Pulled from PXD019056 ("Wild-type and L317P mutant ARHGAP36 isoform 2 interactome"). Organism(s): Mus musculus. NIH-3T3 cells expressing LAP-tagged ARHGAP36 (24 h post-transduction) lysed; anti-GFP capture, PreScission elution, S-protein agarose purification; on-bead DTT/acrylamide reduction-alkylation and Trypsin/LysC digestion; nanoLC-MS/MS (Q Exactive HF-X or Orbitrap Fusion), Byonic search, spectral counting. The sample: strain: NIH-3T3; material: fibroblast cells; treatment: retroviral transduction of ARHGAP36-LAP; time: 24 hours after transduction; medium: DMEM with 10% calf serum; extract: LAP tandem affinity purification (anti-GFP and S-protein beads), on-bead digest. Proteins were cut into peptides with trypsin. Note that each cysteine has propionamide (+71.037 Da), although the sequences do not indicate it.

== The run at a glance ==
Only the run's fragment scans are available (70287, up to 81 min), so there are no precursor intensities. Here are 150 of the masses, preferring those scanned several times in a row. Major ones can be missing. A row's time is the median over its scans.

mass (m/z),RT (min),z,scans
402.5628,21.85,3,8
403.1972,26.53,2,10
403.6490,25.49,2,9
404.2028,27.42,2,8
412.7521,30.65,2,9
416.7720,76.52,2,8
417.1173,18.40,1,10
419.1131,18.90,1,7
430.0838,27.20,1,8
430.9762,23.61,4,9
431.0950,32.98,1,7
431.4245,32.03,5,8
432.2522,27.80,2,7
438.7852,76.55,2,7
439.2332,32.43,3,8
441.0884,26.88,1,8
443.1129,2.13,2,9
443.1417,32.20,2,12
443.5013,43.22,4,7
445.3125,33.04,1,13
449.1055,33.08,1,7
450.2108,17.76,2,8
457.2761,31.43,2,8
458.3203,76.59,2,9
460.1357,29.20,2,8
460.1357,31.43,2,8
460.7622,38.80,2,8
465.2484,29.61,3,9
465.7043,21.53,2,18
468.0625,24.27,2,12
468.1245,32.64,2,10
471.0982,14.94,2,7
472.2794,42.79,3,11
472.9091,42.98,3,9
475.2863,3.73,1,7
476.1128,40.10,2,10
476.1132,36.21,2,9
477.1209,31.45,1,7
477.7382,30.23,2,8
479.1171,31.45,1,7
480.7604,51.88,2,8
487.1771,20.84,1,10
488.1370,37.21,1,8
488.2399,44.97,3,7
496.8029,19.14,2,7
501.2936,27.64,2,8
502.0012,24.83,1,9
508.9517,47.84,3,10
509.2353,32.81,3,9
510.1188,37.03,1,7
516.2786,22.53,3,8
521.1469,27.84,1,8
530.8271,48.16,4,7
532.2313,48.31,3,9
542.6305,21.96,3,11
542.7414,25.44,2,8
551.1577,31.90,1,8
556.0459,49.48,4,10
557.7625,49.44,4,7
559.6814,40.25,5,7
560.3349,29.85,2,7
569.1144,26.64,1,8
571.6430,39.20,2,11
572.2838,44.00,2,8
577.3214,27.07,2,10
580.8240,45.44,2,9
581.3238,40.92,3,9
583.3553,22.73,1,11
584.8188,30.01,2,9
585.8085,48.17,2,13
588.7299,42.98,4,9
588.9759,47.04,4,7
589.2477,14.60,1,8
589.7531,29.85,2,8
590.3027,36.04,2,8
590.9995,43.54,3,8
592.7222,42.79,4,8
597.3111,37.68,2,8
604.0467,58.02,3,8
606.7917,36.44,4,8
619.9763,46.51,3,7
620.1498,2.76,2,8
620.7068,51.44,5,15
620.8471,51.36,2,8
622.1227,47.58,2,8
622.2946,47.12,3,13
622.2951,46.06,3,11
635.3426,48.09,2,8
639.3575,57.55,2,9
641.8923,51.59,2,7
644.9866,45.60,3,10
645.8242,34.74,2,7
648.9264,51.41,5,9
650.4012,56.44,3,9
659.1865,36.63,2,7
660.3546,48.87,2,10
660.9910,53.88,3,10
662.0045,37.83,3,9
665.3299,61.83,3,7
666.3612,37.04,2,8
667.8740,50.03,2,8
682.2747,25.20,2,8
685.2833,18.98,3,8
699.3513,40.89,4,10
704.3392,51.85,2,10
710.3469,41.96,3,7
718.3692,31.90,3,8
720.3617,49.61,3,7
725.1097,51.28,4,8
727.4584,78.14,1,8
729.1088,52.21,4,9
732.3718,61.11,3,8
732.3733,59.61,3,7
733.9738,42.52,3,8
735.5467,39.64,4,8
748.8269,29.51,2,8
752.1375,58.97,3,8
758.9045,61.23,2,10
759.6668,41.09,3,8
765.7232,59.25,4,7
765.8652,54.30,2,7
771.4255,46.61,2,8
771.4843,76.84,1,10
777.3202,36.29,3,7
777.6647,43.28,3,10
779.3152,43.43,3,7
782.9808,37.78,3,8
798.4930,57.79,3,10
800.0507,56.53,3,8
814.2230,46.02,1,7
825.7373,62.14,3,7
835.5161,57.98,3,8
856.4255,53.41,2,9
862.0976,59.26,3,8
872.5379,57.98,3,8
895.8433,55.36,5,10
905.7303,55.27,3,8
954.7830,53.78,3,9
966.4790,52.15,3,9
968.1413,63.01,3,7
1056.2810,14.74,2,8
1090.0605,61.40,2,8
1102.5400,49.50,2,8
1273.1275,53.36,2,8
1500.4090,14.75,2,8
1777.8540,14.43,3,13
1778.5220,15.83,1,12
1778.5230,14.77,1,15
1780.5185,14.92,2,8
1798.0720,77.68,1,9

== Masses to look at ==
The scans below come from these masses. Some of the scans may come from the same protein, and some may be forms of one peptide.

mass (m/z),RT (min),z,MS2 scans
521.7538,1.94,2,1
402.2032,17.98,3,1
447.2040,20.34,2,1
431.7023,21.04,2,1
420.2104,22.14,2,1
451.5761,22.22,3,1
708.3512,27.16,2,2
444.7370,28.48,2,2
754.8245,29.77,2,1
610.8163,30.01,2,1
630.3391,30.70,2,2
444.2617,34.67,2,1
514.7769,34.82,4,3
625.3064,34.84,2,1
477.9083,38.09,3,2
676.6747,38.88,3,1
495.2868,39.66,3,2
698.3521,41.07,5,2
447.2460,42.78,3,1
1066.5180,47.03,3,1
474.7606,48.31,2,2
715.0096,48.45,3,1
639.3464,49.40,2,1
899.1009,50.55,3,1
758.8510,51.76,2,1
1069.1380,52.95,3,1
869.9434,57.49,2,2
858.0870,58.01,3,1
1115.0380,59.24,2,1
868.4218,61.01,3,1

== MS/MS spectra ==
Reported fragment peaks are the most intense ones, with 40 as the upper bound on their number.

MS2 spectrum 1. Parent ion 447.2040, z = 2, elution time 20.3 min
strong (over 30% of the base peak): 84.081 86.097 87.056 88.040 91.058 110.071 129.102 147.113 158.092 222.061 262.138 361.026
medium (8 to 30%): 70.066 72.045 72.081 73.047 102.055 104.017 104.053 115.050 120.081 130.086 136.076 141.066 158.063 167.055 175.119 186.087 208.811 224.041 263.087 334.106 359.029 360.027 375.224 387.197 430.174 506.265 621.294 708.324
First choice: NASDMIDK
Posterior probability: 0.99
Protein: ATP synthase F(1) complex subunit gamma, mitochondrial (Atp5f1c, Q91VR2)
Ion assignments:
158.092  a2
129.102  y1-H2O
88.040  D immonium
86.097  L/I immonium
87.056  a1
84.081  K-NH3 immonium
147.113  y1
262.138  y2
186.087  b2
104.053  M immonium
708.324  y6
130.086  y1-NH3
506.265  y4
375.224  y3
334.106  int SDM
621.294  y5

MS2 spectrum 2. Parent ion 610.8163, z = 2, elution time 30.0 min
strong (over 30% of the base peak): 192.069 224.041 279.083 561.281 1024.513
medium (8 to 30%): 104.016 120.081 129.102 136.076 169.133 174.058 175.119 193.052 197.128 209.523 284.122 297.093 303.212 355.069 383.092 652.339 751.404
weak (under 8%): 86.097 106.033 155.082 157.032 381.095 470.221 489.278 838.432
First choice: none found

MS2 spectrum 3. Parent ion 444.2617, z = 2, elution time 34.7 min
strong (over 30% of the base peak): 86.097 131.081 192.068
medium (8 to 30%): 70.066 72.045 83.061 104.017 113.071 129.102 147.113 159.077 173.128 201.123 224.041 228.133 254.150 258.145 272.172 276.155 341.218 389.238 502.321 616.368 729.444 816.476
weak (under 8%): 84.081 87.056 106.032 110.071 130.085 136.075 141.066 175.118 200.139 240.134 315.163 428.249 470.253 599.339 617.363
First choice: ASLNLIEK
Posterior probability: 0.99
Protein: Importin subunit alpha-1 (Kpna2, P52293)
Ion assignments:
86.097  L/I immonium
131.081  a2
159.077  b2
616.368  y5
173.128  int SL-CO
228.133  int LN
341.218  int LNL
147.113  y1
129.102  y1-H2O
258.145  y2-H2O
276.155  y2
389.238  y3
729.444  y6
816.476  y7
254.150  b3-H2O
201.123  int SL
502.321  y4
428.249  int SLNL
315.163  int SLN
84.081  K-NH3 immonium
200.139  int LN-CO
599.339  y5-NH3
130.085  y1-NH3
87.056  N immonium
141.066  b2-H2O

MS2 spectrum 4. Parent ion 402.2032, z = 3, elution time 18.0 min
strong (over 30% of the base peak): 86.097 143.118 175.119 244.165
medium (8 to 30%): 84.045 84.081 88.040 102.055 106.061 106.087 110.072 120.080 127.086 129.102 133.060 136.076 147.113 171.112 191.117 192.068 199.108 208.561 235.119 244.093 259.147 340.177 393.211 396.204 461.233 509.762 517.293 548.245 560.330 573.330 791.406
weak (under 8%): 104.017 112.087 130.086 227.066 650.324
First choice: GLDQPESPHPK
Posterior probability: 0.99
Protein: General transcription factor 3C polypeptide 2 (Gtf3c2, Q8BL74)
Ion assignments:
143.118  a2
86.097  L/I immonium
244.165  y2
129.102  y1-H2O
171.112  b2
791.406  y7
84.081  K-NH3 immonium
396.204  y7 2+
147.113  y1
110.072  H immonium
244.093  int DQ
102.055  E immonium
191.117  y3 2+
88.040  D immonium
548.245  int PESPH
84.045  E-H2O immonium
235.119  int PH
130.086  y1-NH3

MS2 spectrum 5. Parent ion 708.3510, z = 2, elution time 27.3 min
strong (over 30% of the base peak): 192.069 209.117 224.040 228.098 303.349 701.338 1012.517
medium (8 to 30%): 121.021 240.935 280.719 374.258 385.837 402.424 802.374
First choice: SASASPLTPCSAPR
Posterior probability: 0.60
Protein: MAP7 domain-containing protein 1 (Map7d1, A2AJI0), if the peptide is right
Ion assignments:
701.338  y6
1012.517  y9
228.098  b3-H2O
802.374  y7

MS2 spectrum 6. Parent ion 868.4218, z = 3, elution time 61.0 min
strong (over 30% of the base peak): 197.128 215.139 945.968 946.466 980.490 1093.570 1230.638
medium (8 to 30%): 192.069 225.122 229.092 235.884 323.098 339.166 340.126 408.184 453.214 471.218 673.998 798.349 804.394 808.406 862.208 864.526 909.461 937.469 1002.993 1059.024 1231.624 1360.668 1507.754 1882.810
First choice: ELNNQNPWTFEHIATANMFGIR
Posterior probability: 0.90
Protein: Large ribosomal subunit protein uL16m (Mrpl16, Q99N93)
Ion assignments:
980.490  y9
946.466  y16 2+ isotope
945.968  y16 2+
215.139  a2
1093.570  y10
1230.638  y11
808.406  y7
909.461  y8
937.469  y16-NH3 2+
1002.993  y17 2+
225.122  b2-H2O
798.349  int PWTFEH
339.166  b3-H2O
804.394  y14 2+
453.214  b4-H2O
229.092  int NN
471.218  b4

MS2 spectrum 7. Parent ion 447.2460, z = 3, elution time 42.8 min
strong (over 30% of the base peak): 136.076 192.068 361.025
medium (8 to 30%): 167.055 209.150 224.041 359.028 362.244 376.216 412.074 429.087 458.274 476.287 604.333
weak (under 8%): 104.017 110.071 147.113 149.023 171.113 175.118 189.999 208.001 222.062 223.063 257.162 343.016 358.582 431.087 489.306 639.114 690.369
First choice: KFLSPYDLTQK
Posterior probability: 0.99
Protein: Large ribosomal subunit protein uL16m (Mrpl16, Q99N93)
Ion assignments:
136.076  Y immonium
476.287  b4
376.216  y3
604.333  y5
458.274  b4-H2O
147.113  y1
489.306  y4
257.162  y2-H2O

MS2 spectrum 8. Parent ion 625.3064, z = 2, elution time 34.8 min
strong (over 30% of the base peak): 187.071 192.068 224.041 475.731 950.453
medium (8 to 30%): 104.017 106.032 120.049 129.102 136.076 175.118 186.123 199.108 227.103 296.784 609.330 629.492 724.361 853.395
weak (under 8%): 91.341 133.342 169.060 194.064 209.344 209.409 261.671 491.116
First choice: EGIPEDGTIYR
Posterior probability: 0.99
Protein: General transcription factor 3C polypeptide 2 (Gtf3c2, Q8BL74)
Ion assignments:
475.731  y8 2+
950.453  y8
187.071  b2
724.361  y6
609.330  y5
853.395  y7
175.118  y1
227.103  int PE
136.076  Y immonium
199.108  int PE-CO
169.060  b2-H2O

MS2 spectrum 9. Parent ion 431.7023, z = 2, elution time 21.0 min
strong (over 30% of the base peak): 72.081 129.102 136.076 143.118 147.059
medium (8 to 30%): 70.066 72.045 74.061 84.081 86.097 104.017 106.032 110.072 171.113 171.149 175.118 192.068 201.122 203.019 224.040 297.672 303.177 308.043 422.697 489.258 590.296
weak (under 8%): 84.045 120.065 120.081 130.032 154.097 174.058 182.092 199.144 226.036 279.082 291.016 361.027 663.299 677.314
First choice: QACWGAR
Posterior probability: 0.90
Protein: Cytochrome c oxidase assembly factor 6 homolog (Coa6, Q8BGD8)
Ion assignments:
303.177  y3
422.697  parent-H2O 2+
175.118  y1
489.258  y4
663.299  y5
84.045  Q-NH3 immonium
182.092  b2-H2O

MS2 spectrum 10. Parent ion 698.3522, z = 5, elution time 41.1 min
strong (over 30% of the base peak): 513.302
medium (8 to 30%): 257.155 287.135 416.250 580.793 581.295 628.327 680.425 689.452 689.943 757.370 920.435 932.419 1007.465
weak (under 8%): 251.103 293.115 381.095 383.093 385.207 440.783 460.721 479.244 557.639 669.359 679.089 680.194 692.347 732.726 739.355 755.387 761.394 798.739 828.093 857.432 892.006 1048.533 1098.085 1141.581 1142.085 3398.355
First choice: TGQPMIHIYLDKETGKPKGDATVSYEDPPTAK
Posterior probability: 0.60
Protein: RNA-binding protein EWS (Ewsr1, Q61545), if the peptide is right
Ion assignments:
513.302  y5
757.370  y7
287.135  b3
628.327  y6
257.155  y5 2+
1007.465  y9
416.250  y4
920.435  y8
755.387  int PMIHIY
251.103  int SY
479.244  int PMIH
460.721  y8 2+
293.115  int YE
739.355  y7-H2O

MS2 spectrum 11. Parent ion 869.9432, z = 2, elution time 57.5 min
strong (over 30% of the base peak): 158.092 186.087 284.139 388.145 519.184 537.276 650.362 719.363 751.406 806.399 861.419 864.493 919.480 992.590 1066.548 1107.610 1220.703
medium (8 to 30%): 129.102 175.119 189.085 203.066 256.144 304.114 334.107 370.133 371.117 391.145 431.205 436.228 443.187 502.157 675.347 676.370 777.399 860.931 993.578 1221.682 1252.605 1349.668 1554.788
Against scan 1, this peptide measures about 845.48 Da heavier. The peaks in common include scan 1's b2. Shifted by that mass: scan 1's y1 to 992.590 (y8 here), y2 to 1107.610 (y9 here), y3 to 1220.703 (y10 here).
First choice: NASDMIDKLTLTFNR
Posterior probability: 0.99
Protein: ATP synthase F(1) complex subunit gamma, mitochondrial (Atp5f1c, Q91VR2)
Ion assignments:
1107.610  y9
751.406  y6
186.087  b2
864.493  y7
388.145  b4
158.092  a2
992.590  y8
537.276  y4
861.419  parent-NH3 2+
1220.703  y10
519.184  b5
650.362  y5
777.399  y13 2+
175.119  y1
860.931  parent-H2O 2+
436.228  y3
371.117  b4-NH3
370.133  b4-H2O
203.066  int SD
502.157  b5-NH3
676.370  y11 2+
334.107  int SDM

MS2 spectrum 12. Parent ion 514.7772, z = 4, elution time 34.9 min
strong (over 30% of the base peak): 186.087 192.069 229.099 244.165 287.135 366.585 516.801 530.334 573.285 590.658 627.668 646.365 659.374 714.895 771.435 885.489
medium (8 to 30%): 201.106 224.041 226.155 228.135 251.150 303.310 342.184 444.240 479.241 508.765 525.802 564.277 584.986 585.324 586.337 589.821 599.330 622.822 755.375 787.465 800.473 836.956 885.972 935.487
First choice: TGQPMIHIYLDKETGKPK
Posterior probability: 0.99
Protein: RNA-binding protein EWS (Ewsr1, Q61545)
Ion assignments:
590.658  y15 3+
244.165  y2
771.435  y13 2+
714.895  y12 2+
530.334  y5
659.374  y6
885.489  y15 2+
287.135  b3
646.365  y11 2+
226.155  y2-H2O
479.241  int PMIH
836.956  y14 2+
589.821  y10 2+
342.184  int PMI
755.375  b13-NH3 2+
787.465  y7

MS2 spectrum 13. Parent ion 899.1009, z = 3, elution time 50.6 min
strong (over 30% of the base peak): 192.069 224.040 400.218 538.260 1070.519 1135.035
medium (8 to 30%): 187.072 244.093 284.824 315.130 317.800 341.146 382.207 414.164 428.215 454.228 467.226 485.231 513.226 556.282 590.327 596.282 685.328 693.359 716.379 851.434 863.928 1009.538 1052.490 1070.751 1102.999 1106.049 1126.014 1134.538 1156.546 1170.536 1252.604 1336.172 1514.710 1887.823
First choice: AGEGLGAPSNDVISGVDHNSLDSNLTR
Posterior probability: 0.90
Protein: Proline-rich protein 12 (Prr12, E9PYL2)
Ion assignments:
1070.519  y20 2+
538.260  b7-H2O
400.218  a5
1135.035  y22 2+ isotope
590.327  y5
467.226  b6-H2O
1134.538  y22 2+
414.164  int PSND
1514.710  y14
1126.014  y22-NH3 2+
1252.604  b26-NH3 2+
428.215  b5
485.231  b6
244.093  int GEG
187.072  int GE
315.130  b4
556.282  b7
1106.049  y21 2+
863.928  y16 2+

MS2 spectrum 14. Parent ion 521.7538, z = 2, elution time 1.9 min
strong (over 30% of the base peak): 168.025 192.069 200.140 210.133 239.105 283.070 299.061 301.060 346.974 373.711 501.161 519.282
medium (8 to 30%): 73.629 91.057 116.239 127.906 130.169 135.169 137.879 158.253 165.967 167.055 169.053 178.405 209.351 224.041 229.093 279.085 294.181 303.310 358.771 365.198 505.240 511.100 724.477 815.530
First choice: KAWDM[+15.9949]TFK
Posterior probability: 0.90
Protein: NACHT, LRR and PYD domains-containing protein 4C (Nlrp4c, Q3TKR3) (or a close relative)
Ion assignments:
200.140  b2
294.181  y2

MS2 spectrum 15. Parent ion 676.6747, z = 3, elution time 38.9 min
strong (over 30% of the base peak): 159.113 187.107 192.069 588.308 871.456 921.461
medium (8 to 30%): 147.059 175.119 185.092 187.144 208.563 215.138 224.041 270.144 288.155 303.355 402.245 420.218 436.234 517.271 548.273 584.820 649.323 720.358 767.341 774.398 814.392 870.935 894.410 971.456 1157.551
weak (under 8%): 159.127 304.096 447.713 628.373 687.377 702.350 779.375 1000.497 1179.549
First choice: SVTLARPCEEPSVADAVGR
Posterior probability: 0.99
Protein: ATP-dependent RNA helicase DDX54 (Ddx54, Q8K4L0)
Ion assignments:
159.113  a2
921.461  y17 2+
871.456  y9
187.107  b2
588.308  y6
402.245  y4
814.392  y15 2+
774.398  y8
436.234  y9 2+
870.935  y16 2+
1157.551  b10
517.271  y5
288.155  b3
175.119  y1
270.144  b3-H2O
187.144  int TL-CO
185.092  int PS
215.138  int TL
628.373  b6
687.377  y7
304.096  int CE
1000.497  y10

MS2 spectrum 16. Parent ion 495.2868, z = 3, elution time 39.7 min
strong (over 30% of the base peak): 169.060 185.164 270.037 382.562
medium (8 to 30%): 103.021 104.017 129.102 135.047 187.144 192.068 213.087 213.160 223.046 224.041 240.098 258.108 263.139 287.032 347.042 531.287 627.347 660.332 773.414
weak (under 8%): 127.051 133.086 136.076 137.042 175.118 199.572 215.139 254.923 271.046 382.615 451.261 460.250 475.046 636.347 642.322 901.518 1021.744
First choice: LVEQLKLEAGVER
Posterior probability: 0.99
Protein: Guanine nucleotide-binding protein G(I)/G(S)/G(O) subunit gamma-10 (Gng10, Q9CXP8)
Ion assignments:
185.164  a2
258.108  int EAG
531.287  y5
773.414  y7
213.160  b2
660.332  y6
240.098  int EAG-H2O
627.347  y11-H2O 2+
175.118  y1
636.347  y11 2+
642.322  y6-H2O
460.250  y4
901.518  y8
451.261  y8 2+

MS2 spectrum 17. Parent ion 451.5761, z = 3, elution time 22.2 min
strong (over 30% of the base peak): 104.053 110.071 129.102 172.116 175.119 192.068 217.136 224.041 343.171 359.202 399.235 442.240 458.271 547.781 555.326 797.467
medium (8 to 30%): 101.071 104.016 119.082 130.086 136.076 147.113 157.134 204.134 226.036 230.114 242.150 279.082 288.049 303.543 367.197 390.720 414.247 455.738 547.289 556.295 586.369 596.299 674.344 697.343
First choice: RGEVLTTTQYGK
Posterior probability: 0.99
Protein: FMR1-interacting protein NUFIP1 (Nufip1, Q9QXX8)
Ion assignments:
442.240  b4
129.102  y1-H2O
343.171  b3
555.326  b5
101.071  Q immonium
414.247  a4
136.076  Y immonium
697.343  y6
367.197  y3
204.134  y2
130.086  y1-NH3
147.113  y1
596.299  y5

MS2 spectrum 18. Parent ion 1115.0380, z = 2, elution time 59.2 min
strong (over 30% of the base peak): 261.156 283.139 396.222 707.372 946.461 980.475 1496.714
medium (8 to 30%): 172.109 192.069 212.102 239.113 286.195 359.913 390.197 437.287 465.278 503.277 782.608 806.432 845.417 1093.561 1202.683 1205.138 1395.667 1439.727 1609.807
First choice: SSYPGQITGNMICVGFLEGGK
Posterior probability: 0.99
Protein: Trypsin (P00761, Sus scrofa), a common contaminant
Ion assignments:
283.139  int PGQ
707.372  y7
1496.714  y14
980.475  y9
946.461  y18 2+
261.156  y3
396.222  int PGQI
1093.561  y10
1395.667  y13
806.432  y8
390.197  y4
1609.807  y15
503.277  y5

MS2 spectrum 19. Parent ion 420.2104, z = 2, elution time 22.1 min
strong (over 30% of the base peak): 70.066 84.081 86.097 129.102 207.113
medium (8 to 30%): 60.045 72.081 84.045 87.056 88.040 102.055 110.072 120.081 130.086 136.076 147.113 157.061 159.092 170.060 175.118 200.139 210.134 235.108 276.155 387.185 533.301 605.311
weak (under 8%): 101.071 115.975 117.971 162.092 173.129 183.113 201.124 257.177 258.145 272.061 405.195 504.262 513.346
First choice: SFTVEEK
Posterior probability: 0.98
Protein: Interleukin-1 receptor-like 1 (Il1rl1, P14719)
Ion assignments:
84.081  K-NH3 immonium
207.113  a2
129.102  y1-H2O
120.081  F immonium
147.113  y1
605.311  y5
60.045  a1
276.155  y2
72.081  V immonium
387.185  y3-H2O
130.086  y1-NH3
235.108  b2
102.055  E immonium
84.045  E-H2O immonium
258.145  y2-H2O
405.195  y3
504.262  y4

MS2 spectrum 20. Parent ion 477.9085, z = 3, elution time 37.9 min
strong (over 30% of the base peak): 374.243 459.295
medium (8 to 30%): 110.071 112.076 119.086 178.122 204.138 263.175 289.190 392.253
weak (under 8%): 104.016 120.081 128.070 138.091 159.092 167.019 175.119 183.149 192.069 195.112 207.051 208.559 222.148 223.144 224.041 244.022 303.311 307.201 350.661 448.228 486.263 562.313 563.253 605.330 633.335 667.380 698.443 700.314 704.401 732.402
First choice: RLESFVHDSWR
Posterior probability: 0.90
Protein: Large ribosomal subunit protein uL30-like 1 (Rpl7l1, Q9D8M4)
Ion assignments:
110.071  H immonium
175.119  y1
350.661  y5 2+
563.253  y4
120.081  F immonium
700.314  y5
633.335  b5
448.228  y3
732.402  b6
486.263  b4
159.092  W immonium

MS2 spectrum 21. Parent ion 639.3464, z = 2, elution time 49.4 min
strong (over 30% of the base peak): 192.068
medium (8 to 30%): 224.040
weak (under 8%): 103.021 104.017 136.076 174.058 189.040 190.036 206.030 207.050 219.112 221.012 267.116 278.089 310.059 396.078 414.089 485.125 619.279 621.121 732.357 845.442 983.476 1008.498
First choice: VGIYILSNGEGR
Posterior probability: 0.90
Protein: Serine protease 23 (Prss23, Q9D6X6)
Ion assignments:
732.357  y7
136.076  Y immonium
845.442  y8
1008.498  y9
619.279  y6

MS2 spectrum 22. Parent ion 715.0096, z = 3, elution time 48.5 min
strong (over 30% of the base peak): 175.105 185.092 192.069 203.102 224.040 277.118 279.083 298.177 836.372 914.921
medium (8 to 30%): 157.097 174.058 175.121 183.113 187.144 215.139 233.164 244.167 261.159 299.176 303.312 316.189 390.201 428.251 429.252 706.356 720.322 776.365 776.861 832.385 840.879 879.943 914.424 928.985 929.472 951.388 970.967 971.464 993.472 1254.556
First choice: TTIFEINASSKDPSSQMMR
Posterior probability: 0.90
Protein: ATP-dependent RNA helicase DDX54 (Ddx54, Q8K4L0)
Ion assignments:
836.372  y7
203.102  b2
175.105  a2
185.092  b2-H2O
298.177  b3-H2O
971.464  y17 2+ isotope
776.861  y14 2+ isotope
175.121  y1
914.424  y16 2+
840.879  y15 2+
951.388  y8
832.385  y15-NH3 2+
316.189  b3
390.201  int IFE
776.365  y14 2+
970.967  y17 2+

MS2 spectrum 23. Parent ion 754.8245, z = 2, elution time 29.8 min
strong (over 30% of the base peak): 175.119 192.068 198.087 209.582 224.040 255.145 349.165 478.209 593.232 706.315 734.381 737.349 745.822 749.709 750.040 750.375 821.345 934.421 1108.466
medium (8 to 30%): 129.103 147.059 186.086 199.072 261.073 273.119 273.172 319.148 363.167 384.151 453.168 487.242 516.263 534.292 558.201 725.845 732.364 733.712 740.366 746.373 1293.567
First choice: QSGQCLDIDECR
Posterior probability: 0.99
Protein: Fibulin-5 (Fbln5, Q9WVH9)
Ion assignments:
745.822  parent-H2O 2+
821.345  y6
1108.466  y8
706.315  y5
593.232  y4
478.209  y3
175.119  y1
934.421  y7
349.165  y2
198.087  b2-H2O
384.151  b4-NH3
186.086  int GQ
273.119  b3
1293.567  y10
199.072  b2-NH3
558.201  b5-NH3

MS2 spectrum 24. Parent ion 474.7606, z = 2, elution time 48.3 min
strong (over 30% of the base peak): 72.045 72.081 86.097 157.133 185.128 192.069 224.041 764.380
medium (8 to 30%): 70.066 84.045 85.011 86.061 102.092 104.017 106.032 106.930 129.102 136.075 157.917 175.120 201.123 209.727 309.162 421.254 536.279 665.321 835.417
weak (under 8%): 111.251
First choice: LAVEDFVR
Posterior probability: 0.99
Protein: Nucleolar MIF4G domain-containing protein 1 (Nom1, Q3UFM5)
Ion assignments:
86.097  L/I immonium
72.081  V immonium
157.133  a2
185.128  b2
764.380  y6
175.120  y1
665.321  y5
536.279  y4
835.417  y7
84.045  E-H2O immonium
421.254  y3

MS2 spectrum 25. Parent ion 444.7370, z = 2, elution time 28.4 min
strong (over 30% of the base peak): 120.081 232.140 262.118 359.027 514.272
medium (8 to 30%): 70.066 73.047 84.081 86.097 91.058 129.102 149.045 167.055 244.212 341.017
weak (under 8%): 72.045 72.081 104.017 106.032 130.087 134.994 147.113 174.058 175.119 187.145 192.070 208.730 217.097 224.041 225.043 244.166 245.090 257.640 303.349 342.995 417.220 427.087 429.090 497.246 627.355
First choice: FNLPQNR
Posterior probability: 0.95
Protein: FMR1-interacting protein NUFIP1 (Nufip1, Q9QXX8)
Ion assignments:
120.081  F immonium
262.118  b2
514.272  y4
70.066  P immonium
86.097  L/I immonium
627.355  y5
257.640  y4 2+
175.119  y1
417.220  y3
245.090  b2-NH3
497.246  y4-NH3

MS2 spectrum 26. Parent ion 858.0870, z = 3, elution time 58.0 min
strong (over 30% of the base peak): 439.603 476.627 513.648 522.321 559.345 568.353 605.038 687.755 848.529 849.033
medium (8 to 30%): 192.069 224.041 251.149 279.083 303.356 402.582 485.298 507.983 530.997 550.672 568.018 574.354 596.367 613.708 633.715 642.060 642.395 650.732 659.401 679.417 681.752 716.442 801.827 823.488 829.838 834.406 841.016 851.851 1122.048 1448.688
First choice: no reliable match

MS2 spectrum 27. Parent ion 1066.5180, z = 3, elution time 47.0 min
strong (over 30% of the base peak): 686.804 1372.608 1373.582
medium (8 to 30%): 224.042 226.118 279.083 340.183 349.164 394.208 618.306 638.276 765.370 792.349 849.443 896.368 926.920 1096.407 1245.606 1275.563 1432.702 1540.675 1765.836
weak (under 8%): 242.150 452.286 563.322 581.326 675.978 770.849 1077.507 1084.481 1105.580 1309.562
First choice: QLPLEPGNPTGQISPQPAPPQEECPSSEAK
Posterior probability: 0.90
Protein: MAP7 domain-containing protein 1 (Map7d1, A2AJI0)
Ion assignments:
686.804  y12 2+
1372.608  y12
340.183  int PLE
226.118  int PQ
1540.675  y14
618.306  y6
394.208  int PQPA
1275.563  y11
849.443  b8
926.920  y17 2+
638.276  y11 2+
792.349  y7
581.326  b5
770.849  y14 2+
242.150  b2
452.286  b4
563.322  b5-H2O

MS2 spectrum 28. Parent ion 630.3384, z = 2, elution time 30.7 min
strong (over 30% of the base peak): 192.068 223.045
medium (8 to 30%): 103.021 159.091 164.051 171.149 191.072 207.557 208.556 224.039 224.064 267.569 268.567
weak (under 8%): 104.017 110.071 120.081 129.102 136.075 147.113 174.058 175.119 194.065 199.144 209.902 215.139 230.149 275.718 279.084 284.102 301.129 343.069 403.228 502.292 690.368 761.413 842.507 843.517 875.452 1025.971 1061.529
First choice: VVWNASTVQQK
Posterior probability: 0.99
Protein: Zinc finger, MYND-type containing 8 (Zmynd8, E9Q8D1)
Ion assignments:
159.091  W immonium
171.149  a2
199.144  b2
1061.529  y9
875.452  y8
690.368  y6
761.413  y7
129.102  y1-H2O
403.228  y3
147.113  y1
502.292  y4

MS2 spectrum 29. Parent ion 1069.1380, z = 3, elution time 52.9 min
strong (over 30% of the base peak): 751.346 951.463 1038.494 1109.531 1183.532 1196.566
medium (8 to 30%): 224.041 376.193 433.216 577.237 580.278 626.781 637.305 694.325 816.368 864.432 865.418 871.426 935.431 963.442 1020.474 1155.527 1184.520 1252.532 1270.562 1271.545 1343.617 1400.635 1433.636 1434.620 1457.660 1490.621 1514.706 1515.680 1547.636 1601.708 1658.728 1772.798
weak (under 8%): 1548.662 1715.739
First choice: VCGR[+14.0157]GGGGSFGYSYGGGSGGGFSASSLGGGFGGGSR
Posterior probability: 0.80
Protein: Keratin, type I cytoskeletal 9 (KRT9, P35527, Homo sapiens) (or a close relative), a common contaminant, if the peptide is right
Ion assignments:
751.346  y9
1038.494  y12
1196.566  y14
951.463  y11
1109.531  y13
1183.532  b12
864.432  y10
433.216  y5
694.325  y8
1433.636  b14
1514.706  y18
1270.562  b13
1020.474  b11
963.442  b10
637.305  y7
1772.798  y22
1155.527  a12
1400.635  y16
1490.621  b15
1343.617  y15
376.193  y4
1457.660  y17
816.368  b9
1601.708  y19
580.278  y6
626.781  b13-H2O 2+
1658.728  y20
1252.532  b13-H2O
1715.739  y21

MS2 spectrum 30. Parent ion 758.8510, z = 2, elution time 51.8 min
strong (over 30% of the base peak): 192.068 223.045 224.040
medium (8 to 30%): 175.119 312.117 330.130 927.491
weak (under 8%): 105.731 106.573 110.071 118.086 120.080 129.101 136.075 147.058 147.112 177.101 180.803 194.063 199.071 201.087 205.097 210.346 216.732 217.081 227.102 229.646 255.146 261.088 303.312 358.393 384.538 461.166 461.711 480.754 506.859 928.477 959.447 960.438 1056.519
First choice: [+42.0106]-ASEMEPEVQAIDR
Posterior probability: 0.90
Protein: E3 ubiquitin-protein ligase UBR2 (Ubr2, Q6WKZ8)
Ion assignments:
927.491  y8
330.130  b3
175.119  y1
312.117  b3-H2O
201.087  b2
461.166  b4

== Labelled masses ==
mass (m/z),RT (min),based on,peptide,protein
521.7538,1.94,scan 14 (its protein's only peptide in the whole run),KAWDM[+15.9949]TFK,Nlrp4c (or a close relative) (rests on one peptide)
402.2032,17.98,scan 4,GLDQPESPHPK,Gtf3c2
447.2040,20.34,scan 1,NASDMIDK,Atp5f1c
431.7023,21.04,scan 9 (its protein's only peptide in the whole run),QACWGAR,Coa6 (rests on one peptide)
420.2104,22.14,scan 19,SFTVEEK,Il1rl1
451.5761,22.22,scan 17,RGEVLTTTQYGK,Nufip1
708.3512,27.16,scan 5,SASASPLTPCSAPR (uncertain),"Map7d1, if the peptide is right"
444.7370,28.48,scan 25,FNLPQNR,Nufip1
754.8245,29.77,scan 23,QSGQCLDIDECR,Fbln5
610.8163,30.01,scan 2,unlabelled,-
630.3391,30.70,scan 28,VVWNASTVQQK,Zmynd8
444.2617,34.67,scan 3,ASLNLIEK,Kpna2
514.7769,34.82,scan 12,TGQPMIHIYLDKETGKPK,Ewsr1
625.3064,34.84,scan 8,EGIPEDGTIYR,Gtf3c2
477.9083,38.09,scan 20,RLESFVHDSWR,Rpl7l1
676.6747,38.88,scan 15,SVTLARPCEEPSVADAVGR,Ddx54
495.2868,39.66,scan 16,LVEQLKLEAGVER,Gng10
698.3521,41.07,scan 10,TGQPMIHIYLDKETGKPKGDATVSYEDPPTAK (uncertain),"Ewsr1, if the peptide is right"
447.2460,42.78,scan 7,KFLSPYDLTQK,Mrpl16
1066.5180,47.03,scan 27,QLPLEPGNPTGQISPQPAPPQEECPSSEAK,Map7d1
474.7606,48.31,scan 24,LAVEDFVR,Nom1
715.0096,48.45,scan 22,TTIFEINASSKDPSSQMMR,Ddx54
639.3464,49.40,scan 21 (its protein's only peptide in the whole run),VGIYILSNGEGR,Prss23 (rests on one peptide)
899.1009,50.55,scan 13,AGEGLGAPSNDVISGVDHNSLDSNLTR,Prr12
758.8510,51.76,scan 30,[+42.0106]-ASEMEPEVQAIDR,Ubr2
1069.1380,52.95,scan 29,VCGR[+14.0157]GGGGSFGYSYGGGSGGGFSASSLGGGFGGGSR (uncertain),"KRT9 of Homo sapiens (or a close relative), a contaminant, if the peptide is right"
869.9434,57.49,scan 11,NASDMIDKLTLTFNR,Atp5f1c
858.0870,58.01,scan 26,unlabelled,-
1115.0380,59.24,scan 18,SSYPGQITGNMICVGFLEGGK,"Trypsin (P00761) of Sus scrofa, a contaminant"
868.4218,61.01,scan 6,ELNNQNPWTFEHIATANMFGIR,Mrpl16

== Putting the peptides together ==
- Scans 1 and 11: 2 peptides of ATP synthase F(1) complex subunit gamma, mitochondrial (Atp5f1c, Q91VR2). These scans cover residues 263-277 of its 298 residues.
- Scans 4 and 8: 2 peptides of General transcription factor 3C polypeptide 2 (Gtf3c2, Q8BL74). These scans cover residues 157-167 and 359-369 of its 907 residues.
- Scans 6 and 7: 2 peptides of Large ribosomal subunit protein uL16m (Mrpl16, Q99N93). These scans cover residues 206-238 of its 251 residues.
- Scans 15 and 22: 2 peptides of ATP-dependent RNA helicase DDX54 (Ddx54, Q8K4L0). These scans cover residues 459-477 and 574-592 of its 874 residues.
- Scans 17 and 25: 2 peptides of FMR1-interacting protein NUFIP1 (Nufip1, Q9QXX8). These scans cover residues 145-151 and 257-268 of its 484 residues.